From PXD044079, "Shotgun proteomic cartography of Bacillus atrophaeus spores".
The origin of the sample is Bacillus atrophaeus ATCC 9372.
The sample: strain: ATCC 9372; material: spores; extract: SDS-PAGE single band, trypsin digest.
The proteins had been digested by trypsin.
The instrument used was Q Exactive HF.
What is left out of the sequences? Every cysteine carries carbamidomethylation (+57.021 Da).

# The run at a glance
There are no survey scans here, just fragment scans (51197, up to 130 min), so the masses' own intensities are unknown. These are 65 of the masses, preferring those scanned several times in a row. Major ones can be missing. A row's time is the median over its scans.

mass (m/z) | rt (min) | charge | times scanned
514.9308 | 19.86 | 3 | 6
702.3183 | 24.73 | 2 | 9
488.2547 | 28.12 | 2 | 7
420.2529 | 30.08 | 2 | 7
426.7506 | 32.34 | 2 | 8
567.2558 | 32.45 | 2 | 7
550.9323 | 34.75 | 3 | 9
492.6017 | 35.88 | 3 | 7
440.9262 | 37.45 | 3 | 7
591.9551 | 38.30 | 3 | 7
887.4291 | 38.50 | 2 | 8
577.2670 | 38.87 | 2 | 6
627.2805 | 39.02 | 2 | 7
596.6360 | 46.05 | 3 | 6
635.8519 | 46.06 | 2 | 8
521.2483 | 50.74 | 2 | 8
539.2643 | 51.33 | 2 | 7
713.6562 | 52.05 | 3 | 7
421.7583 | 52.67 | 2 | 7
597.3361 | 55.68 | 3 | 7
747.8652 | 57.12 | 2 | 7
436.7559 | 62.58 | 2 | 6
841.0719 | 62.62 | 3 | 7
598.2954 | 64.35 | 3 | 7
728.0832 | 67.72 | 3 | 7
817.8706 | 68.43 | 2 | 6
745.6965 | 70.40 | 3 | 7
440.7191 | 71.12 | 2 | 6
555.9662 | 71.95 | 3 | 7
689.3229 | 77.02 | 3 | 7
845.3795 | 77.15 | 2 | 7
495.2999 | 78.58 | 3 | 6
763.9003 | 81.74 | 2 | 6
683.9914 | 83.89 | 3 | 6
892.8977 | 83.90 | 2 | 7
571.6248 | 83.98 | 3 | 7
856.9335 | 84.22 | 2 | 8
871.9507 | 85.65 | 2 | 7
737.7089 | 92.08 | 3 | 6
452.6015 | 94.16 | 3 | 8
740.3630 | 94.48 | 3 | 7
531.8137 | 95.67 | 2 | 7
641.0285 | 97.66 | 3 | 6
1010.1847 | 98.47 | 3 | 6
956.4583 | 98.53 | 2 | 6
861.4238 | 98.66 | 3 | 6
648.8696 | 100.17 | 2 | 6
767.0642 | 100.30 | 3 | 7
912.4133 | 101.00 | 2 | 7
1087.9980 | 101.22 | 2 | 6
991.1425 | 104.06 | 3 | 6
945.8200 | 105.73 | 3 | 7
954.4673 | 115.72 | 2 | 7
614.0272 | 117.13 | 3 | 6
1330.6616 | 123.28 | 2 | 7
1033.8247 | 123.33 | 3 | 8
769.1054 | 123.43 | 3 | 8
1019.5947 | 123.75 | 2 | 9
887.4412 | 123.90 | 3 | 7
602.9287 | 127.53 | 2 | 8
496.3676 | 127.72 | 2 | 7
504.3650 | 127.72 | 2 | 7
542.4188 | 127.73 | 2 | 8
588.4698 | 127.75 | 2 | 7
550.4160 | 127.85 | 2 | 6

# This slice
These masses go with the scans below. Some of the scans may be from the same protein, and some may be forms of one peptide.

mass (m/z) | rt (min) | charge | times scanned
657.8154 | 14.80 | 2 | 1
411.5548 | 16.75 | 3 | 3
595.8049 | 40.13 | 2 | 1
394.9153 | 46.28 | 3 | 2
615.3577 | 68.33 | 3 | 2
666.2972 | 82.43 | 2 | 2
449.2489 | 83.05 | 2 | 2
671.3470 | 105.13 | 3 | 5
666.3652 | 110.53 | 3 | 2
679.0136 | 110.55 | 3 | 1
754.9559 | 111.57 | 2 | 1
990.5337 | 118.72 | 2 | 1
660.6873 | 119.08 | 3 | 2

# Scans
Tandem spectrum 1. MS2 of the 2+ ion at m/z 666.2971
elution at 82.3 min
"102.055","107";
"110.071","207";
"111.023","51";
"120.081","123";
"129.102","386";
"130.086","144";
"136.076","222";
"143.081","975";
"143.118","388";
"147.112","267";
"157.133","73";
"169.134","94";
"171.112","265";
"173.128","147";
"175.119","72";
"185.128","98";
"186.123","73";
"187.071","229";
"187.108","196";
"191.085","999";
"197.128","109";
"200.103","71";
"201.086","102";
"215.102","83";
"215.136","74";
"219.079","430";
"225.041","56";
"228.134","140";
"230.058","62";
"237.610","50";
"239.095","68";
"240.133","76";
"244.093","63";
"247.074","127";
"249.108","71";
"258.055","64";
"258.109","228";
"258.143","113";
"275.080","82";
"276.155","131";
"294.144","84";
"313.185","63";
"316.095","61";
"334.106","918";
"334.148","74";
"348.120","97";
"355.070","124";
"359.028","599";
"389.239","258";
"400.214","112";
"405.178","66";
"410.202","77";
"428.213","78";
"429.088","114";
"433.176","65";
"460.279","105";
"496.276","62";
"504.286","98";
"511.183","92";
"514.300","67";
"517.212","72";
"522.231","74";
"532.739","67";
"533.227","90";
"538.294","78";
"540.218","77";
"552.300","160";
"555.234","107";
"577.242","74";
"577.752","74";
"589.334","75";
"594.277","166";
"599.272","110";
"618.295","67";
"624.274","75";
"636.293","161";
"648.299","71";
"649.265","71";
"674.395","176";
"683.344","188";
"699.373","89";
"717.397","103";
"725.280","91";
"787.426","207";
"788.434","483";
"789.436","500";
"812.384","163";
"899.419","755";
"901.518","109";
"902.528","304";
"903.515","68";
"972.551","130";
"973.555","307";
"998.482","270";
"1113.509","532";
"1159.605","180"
Putative IDs:
1) SMDVSEMYLEK (99%)
From: Heptaprenyl diphosphate synthase component II (BATR1942_09240, A0ABM5LY11)
Matched peaks: imm E at 102.055, y1-H2O+ at 129.102, y1-NH3+ at 130.086, imm Y at 136.076, y1+ at 147.112, a2+ at 191.085, b2+ at 219.079, y2-H2O+ at 258.143, y2+ at 276.155, b3-H2O+ at 316.095, b3+ at 334.106, internal-SEM at 348.120, y3+ at 389.239, a4+ at 405.178, b4+ at 433.176, internal-SEMY at 511.183, y4+ at 552.300, y5+ at 683.344, y6+ at 812.384, y7+ at 899.419, y8+ at 998.482, y9+ at 1113.509

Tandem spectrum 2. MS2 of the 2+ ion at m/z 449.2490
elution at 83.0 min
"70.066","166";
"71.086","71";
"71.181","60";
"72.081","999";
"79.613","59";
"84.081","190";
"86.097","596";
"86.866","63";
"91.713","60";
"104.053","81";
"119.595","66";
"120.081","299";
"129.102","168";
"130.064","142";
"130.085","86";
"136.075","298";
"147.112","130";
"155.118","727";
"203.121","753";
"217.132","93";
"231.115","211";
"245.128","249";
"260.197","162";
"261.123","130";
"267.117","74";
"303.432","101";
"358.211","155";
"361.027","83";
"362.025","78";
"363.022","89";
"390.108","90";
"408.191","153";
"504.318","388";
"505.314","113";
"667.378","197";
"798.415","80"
Putative IDs:
1) VMYPFIK (99%)
From: YugS (BATR1942_13485, A0ABN3ZC52)
Matched peaks: imm P at 70.066, imm V at 72.081, imm K-NH3 at 84.081, imm L/I at 86.097, imm M at 104.053, imm F at 120.081, y1-H2O+ at 129.102, y1-NH3+ at 130.085, imm Y at 136.075, y1+ at 147.112, a2+ at 203.121, internal-PF-CO at 217.132, b2+ at 231.115, internal-PF at 245.128, y2+ at 260.197, internal-YP at 261.123, internal-PFI at 358.211, internal-YPF at 408.191, y4+ at 504.318, y5+ at 667.378, y6+ at 798.415

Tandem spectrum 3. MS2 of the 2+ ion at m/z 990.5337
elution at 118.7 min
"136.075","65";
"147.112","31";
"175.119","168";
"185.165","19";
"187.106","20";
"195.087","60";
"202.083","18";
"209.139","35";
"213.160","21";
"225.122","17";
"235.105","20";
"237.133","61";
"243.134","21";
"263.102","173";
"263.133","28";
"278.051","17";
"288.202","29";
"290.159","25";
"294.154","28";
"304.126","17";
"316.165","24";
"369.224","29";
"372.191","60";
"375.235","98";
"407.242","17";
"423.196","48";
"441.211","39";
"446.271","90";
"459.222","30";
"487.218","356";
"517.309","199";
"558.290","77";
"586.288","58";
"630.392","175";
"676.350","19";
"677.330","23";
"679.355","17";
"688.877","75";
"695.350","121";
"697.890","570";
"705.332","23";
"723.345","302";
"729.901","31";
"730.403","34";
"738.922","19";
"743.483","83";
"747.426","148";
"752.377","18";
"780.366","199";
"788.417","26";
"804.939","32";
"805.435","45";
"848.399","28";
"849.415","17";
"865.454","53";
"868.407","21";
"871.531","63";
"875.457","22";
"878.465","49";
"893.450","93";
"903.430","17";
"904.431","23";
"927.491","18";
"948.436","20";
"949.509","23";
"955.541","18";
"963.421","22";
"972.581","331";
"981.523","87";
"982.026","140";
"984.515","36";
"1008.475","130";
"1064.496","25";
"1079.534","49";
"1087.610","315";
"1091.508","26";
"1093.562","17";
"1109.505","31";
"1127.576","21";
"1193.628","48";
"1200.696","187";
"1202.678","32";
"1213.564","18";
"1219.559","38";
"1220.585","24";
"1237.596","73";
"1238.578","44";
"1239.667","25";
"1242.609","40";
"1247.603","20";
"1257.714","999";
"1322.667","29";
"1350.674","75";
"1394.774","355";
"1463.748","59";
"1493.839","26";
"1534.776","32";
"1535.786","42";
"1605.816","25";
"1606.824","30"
Putative IDs:
1) (pyro)-QIFDVHGLDTQIIAASIR (99%)
From: Probable transaldolase (tal, A0ABM5M2D4)
Matched peaks: y1+ at 175.119, internal-HG at 195.087, internal-VH-CO at 209.139, b2+ at 225.122, internal-FD-CO at 235.105, internal-VH at 237.133, internal-FD at 263.102, y2+ at 288.202, internal-VHG at 294.154, b3+ at 372.191, y3+ at 375.235, internal-VHGL at 407.242, internal-HGLD at 423.196, y4+ at 446.271, a4+ at 459.222, b4+ at 487.218, y5+ at 517.309, a5+ at 558.290, b5+ at 586.288, y6+ at 630.392, y13-H2O++ at 688.877, a6+ at 695.350, y13++ at 697.890, b6-H2O+ at 705.332, b6+ at 723.345, y7+ at 743.483, y14++ at 747.426, b7+ at 780.366, y15++ at 804.939, y15++ iso1 at 805.435, a8+ at 865.454, y8+ at 871.531, y16++ at 878.465, b8+ at 893.450, y9+ at 972.581, parent-H2O++ at 981.523, parent-NH3++ at 982.026, b9+ at 1008.475, y10+ at 1087.610, b10-H2O+ at 1091.508, y11+ at 1200.696, b11-H2O+ at 1219.559, b11+ at 1237.596, y12+ at 1257.714, a12+ at 1322.667, b12+ at 1350.674, y13+ at 1394.774, b13+ at 1463.748, y14+ at 1493.839, b14+ at 1534.776, b14+ iso1 at 1535.786, b15+ at 1605.816, b15+ iso1 at 1606.824

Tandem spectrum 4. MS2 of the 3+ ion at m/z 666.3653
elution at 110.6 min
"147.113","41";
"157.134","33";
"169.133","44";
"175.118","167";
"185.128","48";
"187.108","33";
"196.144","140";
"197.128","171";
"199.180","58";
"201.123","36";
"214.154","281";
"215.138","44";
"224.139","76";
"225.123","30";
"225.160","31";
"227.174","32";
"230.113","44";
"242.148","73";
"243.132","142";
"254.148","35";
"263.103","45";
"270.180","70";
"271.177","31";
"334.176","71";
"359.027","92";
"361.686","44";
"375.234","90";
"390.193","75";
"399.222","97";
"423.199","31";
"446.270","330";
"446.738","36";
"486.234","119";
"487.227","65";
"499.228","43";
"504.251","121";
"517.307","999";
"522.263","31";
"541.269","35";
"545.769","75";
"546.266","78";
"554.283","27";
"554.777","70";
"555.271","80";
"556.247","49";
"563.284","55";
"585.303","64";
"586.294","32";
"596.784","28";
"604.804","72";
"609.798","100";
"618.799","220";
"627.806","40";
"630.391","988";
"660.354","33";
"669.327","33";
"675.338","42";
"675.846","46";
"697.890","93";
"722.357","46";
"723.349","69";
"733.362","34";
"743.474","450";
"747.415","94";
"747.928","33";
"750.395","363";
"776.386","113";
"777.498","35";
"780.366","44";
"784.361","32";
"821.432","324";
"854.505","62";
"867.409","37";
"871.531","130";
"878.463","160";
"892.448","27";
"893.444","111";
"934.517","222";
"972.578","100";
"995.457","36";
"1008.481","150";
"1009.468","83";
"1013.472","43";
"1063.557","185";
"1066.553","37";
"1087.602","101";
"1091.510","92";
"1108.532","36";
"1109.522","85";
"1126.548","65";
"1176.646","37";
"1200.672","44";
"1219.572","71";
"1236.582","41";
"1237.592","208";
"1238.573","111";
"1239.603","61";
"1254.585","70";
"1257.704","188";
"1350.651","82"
Against scan 3, this peptide measures about 17.02 Da heavier. Recurring here: that scan's y7+, y8+, y9+, y10+, y12+, y13++, y14++ and y16++. Shifted by that mass: that scan's b2+ to 242.148.
Putative IDs:
1) QIFDVHGLDTQIIAASIR (99%)
From: Probable transaldolase (tal, A0ABM5M2D4)
Matched peaks: internal-IA-CO at 157.134, y1+ at 175.118, internal-IA at 185.128, internal-II-CO at 199.180, internal-SI at 201.123, a2+ at 214.154, b2-H2O+ at 224.139, b2-NH3+ at 225.123, internal-II at 227.174, internal-TQ at 230.113, b2+ at 242.148, internal-FD at 263.103, y2-NH3+ at 271.177, b6-H2O++ at 361.686, y3+ at 375.234, b7-H2O++ at 390.193, internal-HGLD at 423.199, y4+ at 446.270, b8-H2O++ at 446.738, b4-H2O+ at 486.234, internal-FDVH at 499.228, y5+ at 517.307, b10-H2O++ at 554.777, b5-H2O+ at 585.303, b11-H2O++ at 618.799, b11++ at 627.806, y6+ at 630.391, parent-H2O+++ at 660.354, b12-H2O++ at 675.338, y13++ at 697.890, b6-H2O+ at 722.357, b6-NH3+ at 723.349, y7+ at 743.474, y14++ at 747.415, b7-NH3+ at 780.366, y8-NH3+ at 854.505, y8+ at 871.531, y16++ at 878.463, b8-NH3+ at 893.444, y9+ at 972.578, b9-NH3+ at 1008.481, y10+ at 1087.602, b10-H2O+ at 1108.532, b10-NH3+ at 1109.522, b10+ at 1126.548, b11-H2O+ at 1236.582, b11-NH3+ at 1237.592, y12+ at 1257.704, b12-NH3+ at 1350.651
Probably co-isolated: GVIEIAPLAYMR, 2+, precursor 666.87. Ions: b3+ at 270.180, b4+ at 399.222, y6+ at 750.395, y7+ at 821.432, y8+ at 934.517, y9+ at 1063.557, y10+ at 1176.646

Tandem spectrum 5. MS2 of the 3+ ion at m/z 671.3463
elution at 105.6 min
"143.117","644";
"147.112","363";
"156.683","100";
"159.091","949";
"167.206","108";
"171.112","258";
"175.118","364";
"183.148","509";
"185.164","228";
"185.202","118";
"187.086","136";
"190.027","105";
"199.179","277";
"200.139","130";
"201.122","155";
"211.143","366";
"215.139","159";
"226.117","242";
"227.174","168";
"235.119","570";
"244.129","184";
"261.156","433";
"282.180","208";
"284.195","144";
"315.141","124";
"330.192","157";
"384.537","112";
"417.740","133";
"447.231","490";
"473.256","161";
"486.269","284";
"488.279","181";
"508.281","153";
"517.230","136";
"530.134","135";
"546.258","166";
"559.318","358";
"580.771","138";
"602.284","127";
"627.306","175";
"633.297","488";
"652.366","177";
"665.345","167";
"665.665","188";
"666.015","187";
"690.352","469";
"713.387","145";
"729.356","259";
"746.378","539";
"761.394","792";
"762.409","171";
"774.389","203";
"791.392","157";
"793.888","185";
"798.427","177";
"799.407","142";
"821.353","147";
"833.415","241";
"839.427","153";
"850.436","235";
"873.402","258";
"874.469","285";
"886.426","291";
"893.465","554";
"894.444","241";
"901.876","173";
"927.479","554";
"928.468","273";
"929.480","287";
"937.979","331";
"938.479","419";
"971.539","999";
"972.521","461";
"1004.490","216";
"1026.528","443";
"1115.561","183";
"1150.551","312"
Putative IDs:
1) HPLTDKGIEQFLADWNK (99%)
From: Probable transaldolase (tal, A0ABM5M2D4)
Matched peaks: y1+ at 147.112, imm W at 159.091, b2+ at 235.119, y2-NH3+ at 244.129, y2+ at 261.156, b3-H2O+ at 330.192, y3+ at 447.231, b5-H2O+ at 546.258, y5+ at 633.297, parent-H2O+++ at 665.345, parent-NH3+++ at 665.665, y6-NH3+ at 729.356, y6+ at 746.378, b14-H2O++ at 774.389, y7+ at 893.465, y16-NH3++ at 929.480, y16++ at 937.979, y16++ iso1 at 938.479, y8-NH3+ at 1004.490, y9+ at 1150.551

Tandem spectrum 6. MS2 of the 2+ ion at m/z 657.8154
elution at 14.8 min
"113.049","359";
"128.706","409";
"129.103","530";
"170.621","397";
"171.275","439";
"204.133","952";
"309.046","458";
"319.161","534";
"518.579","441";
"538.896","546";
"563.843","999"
Putative IDs:
1) KGEHHYIMDGK (60%)
From: YugS (BATR1942_13485, A0ABN3ZC52), if the peptide is right
Matched peaks: y1-H2O+ at 129.103, y2+ at 204.133, y3+ at 319.161

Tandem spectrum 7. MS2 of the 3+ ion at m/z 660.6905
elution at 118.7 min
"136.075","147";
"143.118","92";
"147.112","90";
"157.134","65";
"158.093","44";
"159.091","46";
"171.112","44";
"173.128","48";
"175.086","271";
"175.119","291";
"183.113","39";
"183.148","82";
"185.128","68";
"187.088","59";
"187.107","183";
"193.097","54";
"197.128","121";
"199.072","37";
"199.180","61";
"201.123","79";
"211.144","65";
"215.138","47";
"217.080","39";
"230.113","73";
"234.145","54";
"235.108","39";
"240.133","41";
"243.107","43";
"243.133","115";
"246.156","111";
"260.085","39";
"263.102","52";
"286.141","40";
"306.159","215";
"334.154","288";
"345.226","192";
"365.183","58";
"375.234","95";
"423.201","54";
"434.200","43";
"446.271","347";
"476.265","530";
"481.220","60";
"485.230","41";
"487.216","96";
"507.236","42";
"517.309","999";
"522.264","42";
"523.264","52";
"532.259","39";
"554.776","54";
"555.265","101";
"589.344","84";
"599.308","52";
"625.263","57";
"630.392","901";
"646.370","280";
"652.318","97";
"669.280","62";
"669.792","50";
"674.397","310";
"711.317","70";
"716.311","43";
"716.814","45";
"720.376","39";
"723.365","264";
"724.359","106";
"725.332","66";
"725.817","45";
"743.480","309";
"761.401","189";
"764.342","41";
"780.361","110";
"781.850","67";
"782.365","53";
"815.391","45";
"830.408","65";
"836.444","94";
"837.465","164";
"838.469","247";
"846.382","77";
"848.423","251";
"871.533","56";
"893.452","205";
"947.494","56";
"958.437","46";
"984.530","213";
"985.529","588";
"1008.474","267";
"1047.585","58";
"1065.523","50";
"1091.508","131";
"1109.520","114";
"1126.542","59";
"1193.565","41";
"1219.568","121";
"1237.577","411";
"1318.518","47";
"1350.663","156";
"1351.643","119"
The same neutral mass as scan 3, in a different charge state and at about the same time. The peaks in common include scan 3's b12+, y1+, y3+, y4+, y5+, y6+, y7+ and y8+.
Putative IDs:
1) (pyro)-QIFDVHGLDTQIIAASIR (99%)
From: Probable transaldolase (tal, A0ABM5M2D4)
Matched peaks: y1-NH3+ at 158.093, y1+ at 175.119, a2+ at 197.128, internal-AAS at 230.113, internal-GLD at 286.141, y3+ at 375.234, y4+ at 446.271, b4+ at 487.216, y5+ at 517.309, b10++ at 555.265, y6+ at 630.392, y7+ at 743.480, b7+ at 780.361, y8+ at 871.533, b8+ at 893.452, b9+ at 1008.474, b10-H2O+ at 1091.508, b10+ at 1109.520, b11-H2O+ at 1219.568, b11+ at 1237.577, b12+ at 1350.663
Probably co-isolated: FWFYPVFVGR, 2+, precursor 659.34. Ions: b2+ at 334.154, b3+ at 481.220, y6+ at 674.397, y7+ at 837.465, y8+ at 984.530

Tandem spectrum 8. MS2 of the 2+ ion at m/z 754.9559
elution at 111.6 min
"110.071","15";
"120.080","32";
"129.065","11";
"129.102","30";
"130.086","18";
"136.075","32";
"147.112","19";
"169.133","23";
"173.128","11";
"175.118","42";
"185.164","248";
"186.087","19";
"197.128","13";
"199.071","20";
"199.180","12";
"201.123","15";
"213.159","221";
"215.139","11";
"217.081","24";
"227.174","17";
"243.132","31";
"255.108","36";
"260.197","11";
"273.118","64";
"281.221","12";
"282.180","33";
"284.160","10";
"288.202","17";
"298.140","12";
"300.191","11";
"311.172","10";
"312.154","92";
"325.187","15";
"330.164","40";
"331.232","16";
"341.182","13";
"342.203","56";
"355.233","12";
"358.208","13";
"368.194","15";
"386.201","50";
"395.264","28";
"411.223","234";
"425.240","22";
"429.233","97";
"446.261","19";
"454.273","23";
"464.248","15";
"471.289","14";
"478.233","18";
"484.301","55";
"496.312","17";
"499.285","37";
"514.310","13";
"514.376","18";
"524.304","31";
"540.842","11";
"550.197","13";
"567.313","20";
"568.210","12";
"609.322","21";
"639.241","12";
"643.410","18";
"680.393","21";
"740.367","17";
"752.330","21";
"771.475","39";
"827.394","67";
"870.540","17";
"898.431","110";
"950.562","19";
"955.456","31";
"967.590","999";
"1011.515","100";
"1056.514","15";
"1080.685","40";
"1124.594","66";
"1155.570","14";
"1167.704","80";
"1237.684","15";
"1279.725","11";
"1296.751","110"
Putative IDs:
1) VIESIPVQELLIR (99%)
From: YugS (BATR1942_13485, A0ABN3ZC52)
Matched peaks: internal-PV-CO at 169.133, internal-SI-CO at 173.128, y1+ at 175.118, a2+ at 185.164, internal-PV at 197.128, internal-ES-H2O at 199.071, internal-LL-CO at 199.180, internal-SI at 201.123, b2+ at 213.159, internal-IE-CO at 215.139, internal-ES at 217.081, internal-LL at 227.174, internal-IE at 243.132, y2+ at 288.202, internal-IES-H2O at 312.154, internal-PVQ at 325.187, internal-IES at 330.164, b3+ at 342.203, b4-H2O+ at 411.223, b4+ at 429.233, y8++ at 484.301, y4+ at 514.376, b5-H2O+ at 524.304, y9++ at 540.842, internal-PVQEL at 567.313, y5+ at 643.410, internal-PVQELL at 680.393, y6+ at 771.475, y7+ at 870.540, y8-NH3+ at 950.562, y8+ at 967.590, y9+ at 1080.685, y10+ at 1167.704, y11-NH3+ at 1279.725, y11+ at 1296.751
Probably co-isolated: GSQLLIASMYDAIK, 2+, precursor 755.40. Ions: y1+ at 147.112, y2+ at 260.197, b3+ at 273.118, y3+ at 331.232, b4+ at 386.201, y4+ at 446.261, b5+ at 499.285, y5+ at 609.322, y6+ at 740.367, y7+ at 827.394, y8+ at 898.431, y9+ at 1011.515, y10+ at 1124.594, y11+ at 1237.684

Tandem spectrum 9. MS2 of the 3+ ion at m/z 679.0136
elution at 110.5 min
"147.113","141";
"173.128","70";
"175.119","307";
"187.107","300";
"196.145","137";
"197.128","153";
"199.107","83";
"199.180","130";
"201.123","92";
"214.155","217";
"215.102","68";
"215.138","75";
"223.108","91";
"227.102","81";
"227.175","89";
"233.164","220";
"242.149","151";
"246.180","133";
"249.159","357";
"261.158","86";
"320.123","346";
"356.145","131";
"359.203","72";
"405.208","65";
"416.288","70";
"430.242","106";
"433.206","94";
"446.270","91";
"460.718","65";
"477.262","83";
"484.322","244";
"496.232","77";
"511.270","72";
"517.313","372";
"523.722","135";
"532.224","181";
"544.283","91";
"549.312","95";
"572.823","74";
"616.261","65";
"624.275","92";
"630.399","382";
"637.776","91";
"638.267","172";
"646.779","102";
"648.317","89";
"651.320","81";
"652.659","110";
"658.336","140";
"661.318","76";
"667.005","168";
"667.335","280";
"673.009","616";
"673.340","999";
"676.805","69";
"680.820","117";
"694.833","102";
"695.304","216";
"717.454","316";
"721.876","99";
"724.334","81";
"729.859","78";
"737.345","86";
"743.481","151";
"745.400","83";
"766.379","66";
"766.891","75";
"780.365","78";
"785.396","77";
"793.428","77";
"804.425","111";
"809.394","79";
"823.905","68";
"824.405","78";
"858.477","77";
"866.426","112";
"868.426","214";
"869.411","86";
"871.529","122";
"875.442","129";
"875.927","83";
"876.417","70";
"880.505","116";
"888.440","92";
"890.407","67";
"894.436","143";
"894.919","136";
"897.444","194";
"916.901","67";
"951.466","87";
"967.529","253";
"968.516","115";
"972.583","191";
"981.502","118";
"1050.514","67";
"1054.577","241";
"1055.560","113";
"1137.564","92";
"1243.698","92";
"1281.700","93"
Compared with scan 4, this peptide measures about 37.94 Da heavier. Recurring here: scan 4's b2+, y1+, y4+, y5+, y6+, y7+, y8+ and y9+. Moved by the same mass, divided by the ion's charge: scan 4's b11++ to 646.779, y16++ to 897.444.
Putative IDs:
1) QIFDVHGLDTQIIAASIR, carrying a calcium ion in place of two protons (+37.947 Da) at an undetermined site (90%)
From: Probable transaldolase (tal, A0ABM5M2D4)
Matched peaks: y1+ at 175.119, a2+ at 214.155, b2+ at 242.149, y4+ at 446.270, y5+ at 517.313, b9-NH3++ at 523.722, b9++ at 532.224, y6+ at 630.399, b11-H2O++ at 637.776, b11-NH3++ at 638.267, b11++ at 646.779, parent-H2O+++ at 673.009, parent-NH3+++ at 673.340, y7+ at 743.481, y15++ at 823.905, y15++ iso1 at 824.405, y8+ at 871.529, y16-H2O++ at 888.440, y16++ at 897.444, y9+ at 972.583

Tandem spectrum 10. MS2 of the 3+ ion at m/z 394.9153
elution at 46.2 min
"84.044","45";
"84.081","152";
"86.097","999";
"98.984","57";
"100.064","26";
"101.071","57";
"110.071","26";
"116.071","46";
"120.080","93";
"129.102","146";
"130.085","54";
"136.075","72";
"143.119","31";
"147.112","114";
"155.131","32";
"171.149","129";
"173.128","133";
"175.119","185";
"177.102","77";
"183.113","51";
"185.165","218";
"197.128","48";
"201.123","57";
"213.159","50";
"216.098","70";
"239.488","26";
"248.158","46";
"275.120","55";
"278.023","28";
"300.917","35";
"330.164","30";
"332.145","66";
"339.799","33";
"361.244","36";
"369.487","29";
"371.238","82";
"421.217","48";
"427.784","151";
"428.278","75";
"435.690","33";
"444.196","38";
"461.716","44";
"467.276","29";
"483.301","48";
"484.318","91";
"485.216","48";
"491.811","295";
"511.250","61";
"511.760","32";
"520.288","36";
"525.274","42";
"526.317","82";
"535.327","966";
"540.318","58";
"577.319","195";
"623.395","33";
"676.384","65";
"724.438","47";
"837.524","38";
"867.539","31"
Putative IDs:
1) LSQLTRPVIR (99%)
From: YugS (BATR1942_13485, A0ABN3ZC52)
Matched peaks: imm Q-NH3 at 84.044, imm L/I at 86.097, imm Q at 101.071, a2+ at 173.128, y1+ at 175.119, b2-H2O+ at 183.113, internal-VI-CO at 185.165, internal-PV at 197.128, b2+ at 201.123, internal-VI at 213.159, internal-SQ at 216.098, y6++ at 371.238, y7++ at 427.784, y8-NH3++ at 483.301, y4+ at 484.318, y8++ at 491.811, y9-H2O++ at 526.317, y9++ at 535.327, y5-NH3+ at 623.395, y6-NH3+ at 724.438, y7-NH3+ at 837.524

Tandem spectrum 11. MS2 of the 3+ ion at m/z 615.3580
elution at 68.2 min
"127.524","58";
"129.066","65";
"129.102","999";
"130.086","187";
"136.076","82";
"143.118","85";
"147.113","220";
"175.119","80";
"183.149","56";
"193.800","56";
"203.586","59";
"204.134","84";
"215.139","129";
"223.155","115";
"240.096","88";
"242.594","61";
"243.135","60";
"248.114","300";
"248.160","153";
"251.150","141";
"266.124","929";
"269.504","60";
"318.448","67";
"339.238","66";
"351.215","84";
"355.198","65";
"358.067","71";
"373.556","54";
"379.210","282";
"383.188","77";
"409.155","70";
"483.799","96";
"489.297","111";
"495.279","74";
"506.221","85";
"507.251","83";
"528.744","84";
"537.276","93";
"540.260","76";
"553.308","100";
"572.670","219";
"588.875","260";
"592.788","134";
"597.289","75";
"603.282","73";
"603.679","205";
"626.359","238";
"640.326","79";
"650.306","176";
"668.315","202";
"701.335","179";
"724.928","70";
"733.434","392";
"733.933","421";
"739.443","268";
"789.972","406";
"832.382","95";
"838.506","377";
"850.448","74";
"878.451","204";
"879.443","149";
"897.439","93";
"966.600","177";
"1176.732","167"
Putative IDs:
1) GAHIGTMPLKVIHQLTK (99%)
From: Probable transaldolase (tal, A0ABM5M2D4)
Matched peaks: b2+ at 129.066, y1-H2O+ at 129.102, y1-NH3+ at 130.086, y1+ at 147.113, internal-LT at 215.139, internal-HI-CO at 223.155, b3-H2O+ at 248.114, y2+ at 248.160, internal-HI at 251.150, b3+ at 266.124, internal-PLK at 339.238, a4+ at 351.215, b4+ at 379.210, b8++ at 383.188, y4+ at 489.297, b6+ at 537.276, b11++ at 553.308, y15+++ at 572.670, y10++ at 588.875, y5+ at 626.359, b7-H2O+ at 650.306, b7+ at 668.315, y13++ at 733.434, y13++ iso1 at 733.933, y6+ at 739.443, y14++ at 789.972, y7+ at 838.506, b9+ at 878.451, y8+ at 966.600, y10+ at 1176.732

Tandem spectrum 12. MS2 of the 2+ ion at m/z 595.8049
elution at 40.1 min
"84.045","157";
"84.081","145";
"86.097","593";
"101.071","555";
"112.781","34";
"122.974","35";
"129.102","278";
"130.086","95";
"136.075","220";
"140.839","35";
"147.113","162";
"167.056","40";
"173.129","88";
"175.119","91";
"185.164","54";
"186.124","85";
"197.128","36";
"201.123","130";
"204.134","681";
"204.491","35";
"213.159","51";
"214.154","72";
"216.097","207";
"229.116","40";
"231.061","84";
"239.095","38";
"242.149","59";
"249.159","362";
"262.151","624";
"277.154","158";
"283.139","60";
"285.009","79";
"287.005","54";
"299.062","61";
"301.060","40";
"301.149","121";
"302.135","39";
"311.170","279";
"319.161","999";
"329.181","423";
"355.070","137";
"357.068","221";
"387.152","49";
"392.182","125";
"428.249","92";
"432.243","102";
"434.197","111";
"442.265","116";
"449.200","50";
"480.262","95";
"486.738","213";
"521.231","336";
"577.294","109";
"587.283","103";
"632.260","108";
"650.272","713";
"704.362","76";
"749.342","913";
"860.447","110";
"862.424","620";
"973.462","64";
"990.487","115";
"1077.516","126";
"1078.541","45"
Putative IDs:
1) ISQLVESGDSR (99%)
From: YugS (BATR1942_13485, A0ABN3ZC52)
Matched peaks: imm E-H2O at 84.045, imm L/I at 86.097, imm Q at 101.071, a2+ at 173.129, y1+ at 175.119, internal-LV-CO at 185.164, b2+ at 201.123, internal-LV at 213.159, internal-QL-CO at 214.154, internal-SQ at 216.097, internal-VE at 229.116, internal-QL at 242.149, y2+ at 262.151, b3-H2O+ at 311.170, b3+ at 329.181, internal-SQLV at 428.249, y4+ at 434.197, b4+ at 442.265, y9-H2O++ at 486.738, y5+ at 521.231, y6-H2O+ at 632.260, y6+ at 650.272, y7+ at 749.342, y8+ at 862.424, y9-NH3+ at 973.462, y9+ at 990.487, y10+ at 1077.516

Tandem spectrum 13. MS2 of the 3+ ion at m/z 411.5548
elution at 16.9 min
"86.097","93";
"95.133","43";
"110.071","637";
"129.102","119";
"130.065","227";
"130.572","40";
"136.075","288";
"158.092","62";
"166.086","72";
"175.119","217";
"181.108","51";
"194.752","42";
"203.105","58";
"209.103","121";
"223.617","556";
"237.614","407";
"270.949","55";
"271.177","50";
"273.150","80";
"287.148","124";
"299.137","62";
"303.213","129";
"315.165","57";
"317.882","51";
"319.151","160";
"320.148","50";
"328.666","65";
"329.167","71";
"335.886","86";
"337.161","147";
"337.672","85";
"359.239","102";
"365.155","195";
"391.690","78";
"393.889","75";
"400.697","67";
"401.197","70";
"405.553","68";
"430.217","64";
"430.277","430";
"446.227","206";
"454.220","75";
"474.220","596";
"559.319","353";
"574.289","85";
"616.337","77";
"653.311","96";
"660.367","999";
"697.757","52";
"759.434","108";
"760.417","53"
Putative IDs:
1) HAQHVTEAALR (99%)
From: Probable transaldolase (tal, A0ABM5M2D4)
Matched peaks: imm L/I at 86.097, imm H at 110.071, y1-NH3+ at 158.092, y1+ at 175.119, a2+ at 181.108, b2+ at 209.103, b4++ at 237.614, y2-NH3+ at 271.177, b5++ at 287.148, b3-H2O+ at 319.151, b6-H2O++ at 328.666, b3+ at 337.161, b6++ at 337.672, y3+ at 359.239, parent-H2O+++ at 405.553, y4+ at 430.277, a4+ at 446.227, b4+ at 474.220, y5+ at 559.319, y6+ at 660.367, y7+ at 759.434

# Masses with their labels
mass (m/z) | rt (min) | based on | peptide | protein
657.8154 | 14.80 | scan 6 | KGEHHYIMDGK (uncertain) | YugS (A0ABN3ZC52), if the peptide is right
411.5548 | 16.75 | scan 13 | HAQHVTEAALR | tal
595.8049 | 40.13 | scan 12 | ISQLVESGDSR | YugS (A0ABN3ZC52)
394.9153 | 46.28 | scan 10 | LSQLTRPVIR | YugS (A0ABN3ZC52)
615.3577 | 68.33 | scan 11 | GAHIGTMPLKVIHQLTK | tal
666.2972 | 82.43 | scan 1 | SMDVSEMYLEK | Heptaprenyl diphosphate synthase component II (A0ABM5LY11)
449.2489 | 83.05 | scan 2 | VMYPFIK | YugS (A0ABN3ZC52)
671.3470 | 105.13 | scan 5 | HPLTDKGIEQFLADWNK | tal
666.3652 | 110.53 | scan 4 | QIFDVHGLDTQIIAASIR | tal
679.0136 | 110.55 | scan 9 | QIFDVHGLDTQIIAASIR and a calcium ion in place of two protons (+37.947 Da), position not fixed by the fragments | tal
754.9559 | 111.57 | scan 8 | VIESIPVQELLIR | YugS (A0ABN3ZC52)
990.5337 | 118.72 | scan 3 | (pyro)-QIFDVHGLDTQIIAASIR | tal
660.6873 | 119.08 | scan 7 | (pyro)-QIFDVHGLDTQIIAASIR | tal

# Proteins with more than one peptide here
- Scans 2, 8, 10 and 12: 4 peptides of YugS (BATR1942_13485, A0ABN3ZC52). These scans cover residues 34-44, 148-154 and 281-303 of its 429 residues. Scan 6 may belong here too.
- Scans 3, 4, 5, 7, 9, 11 and 13: 4 peptides of Probable transaldolase (tal, A0ABM5M2D4). These scans cover residues 150-212 of its 212 residues.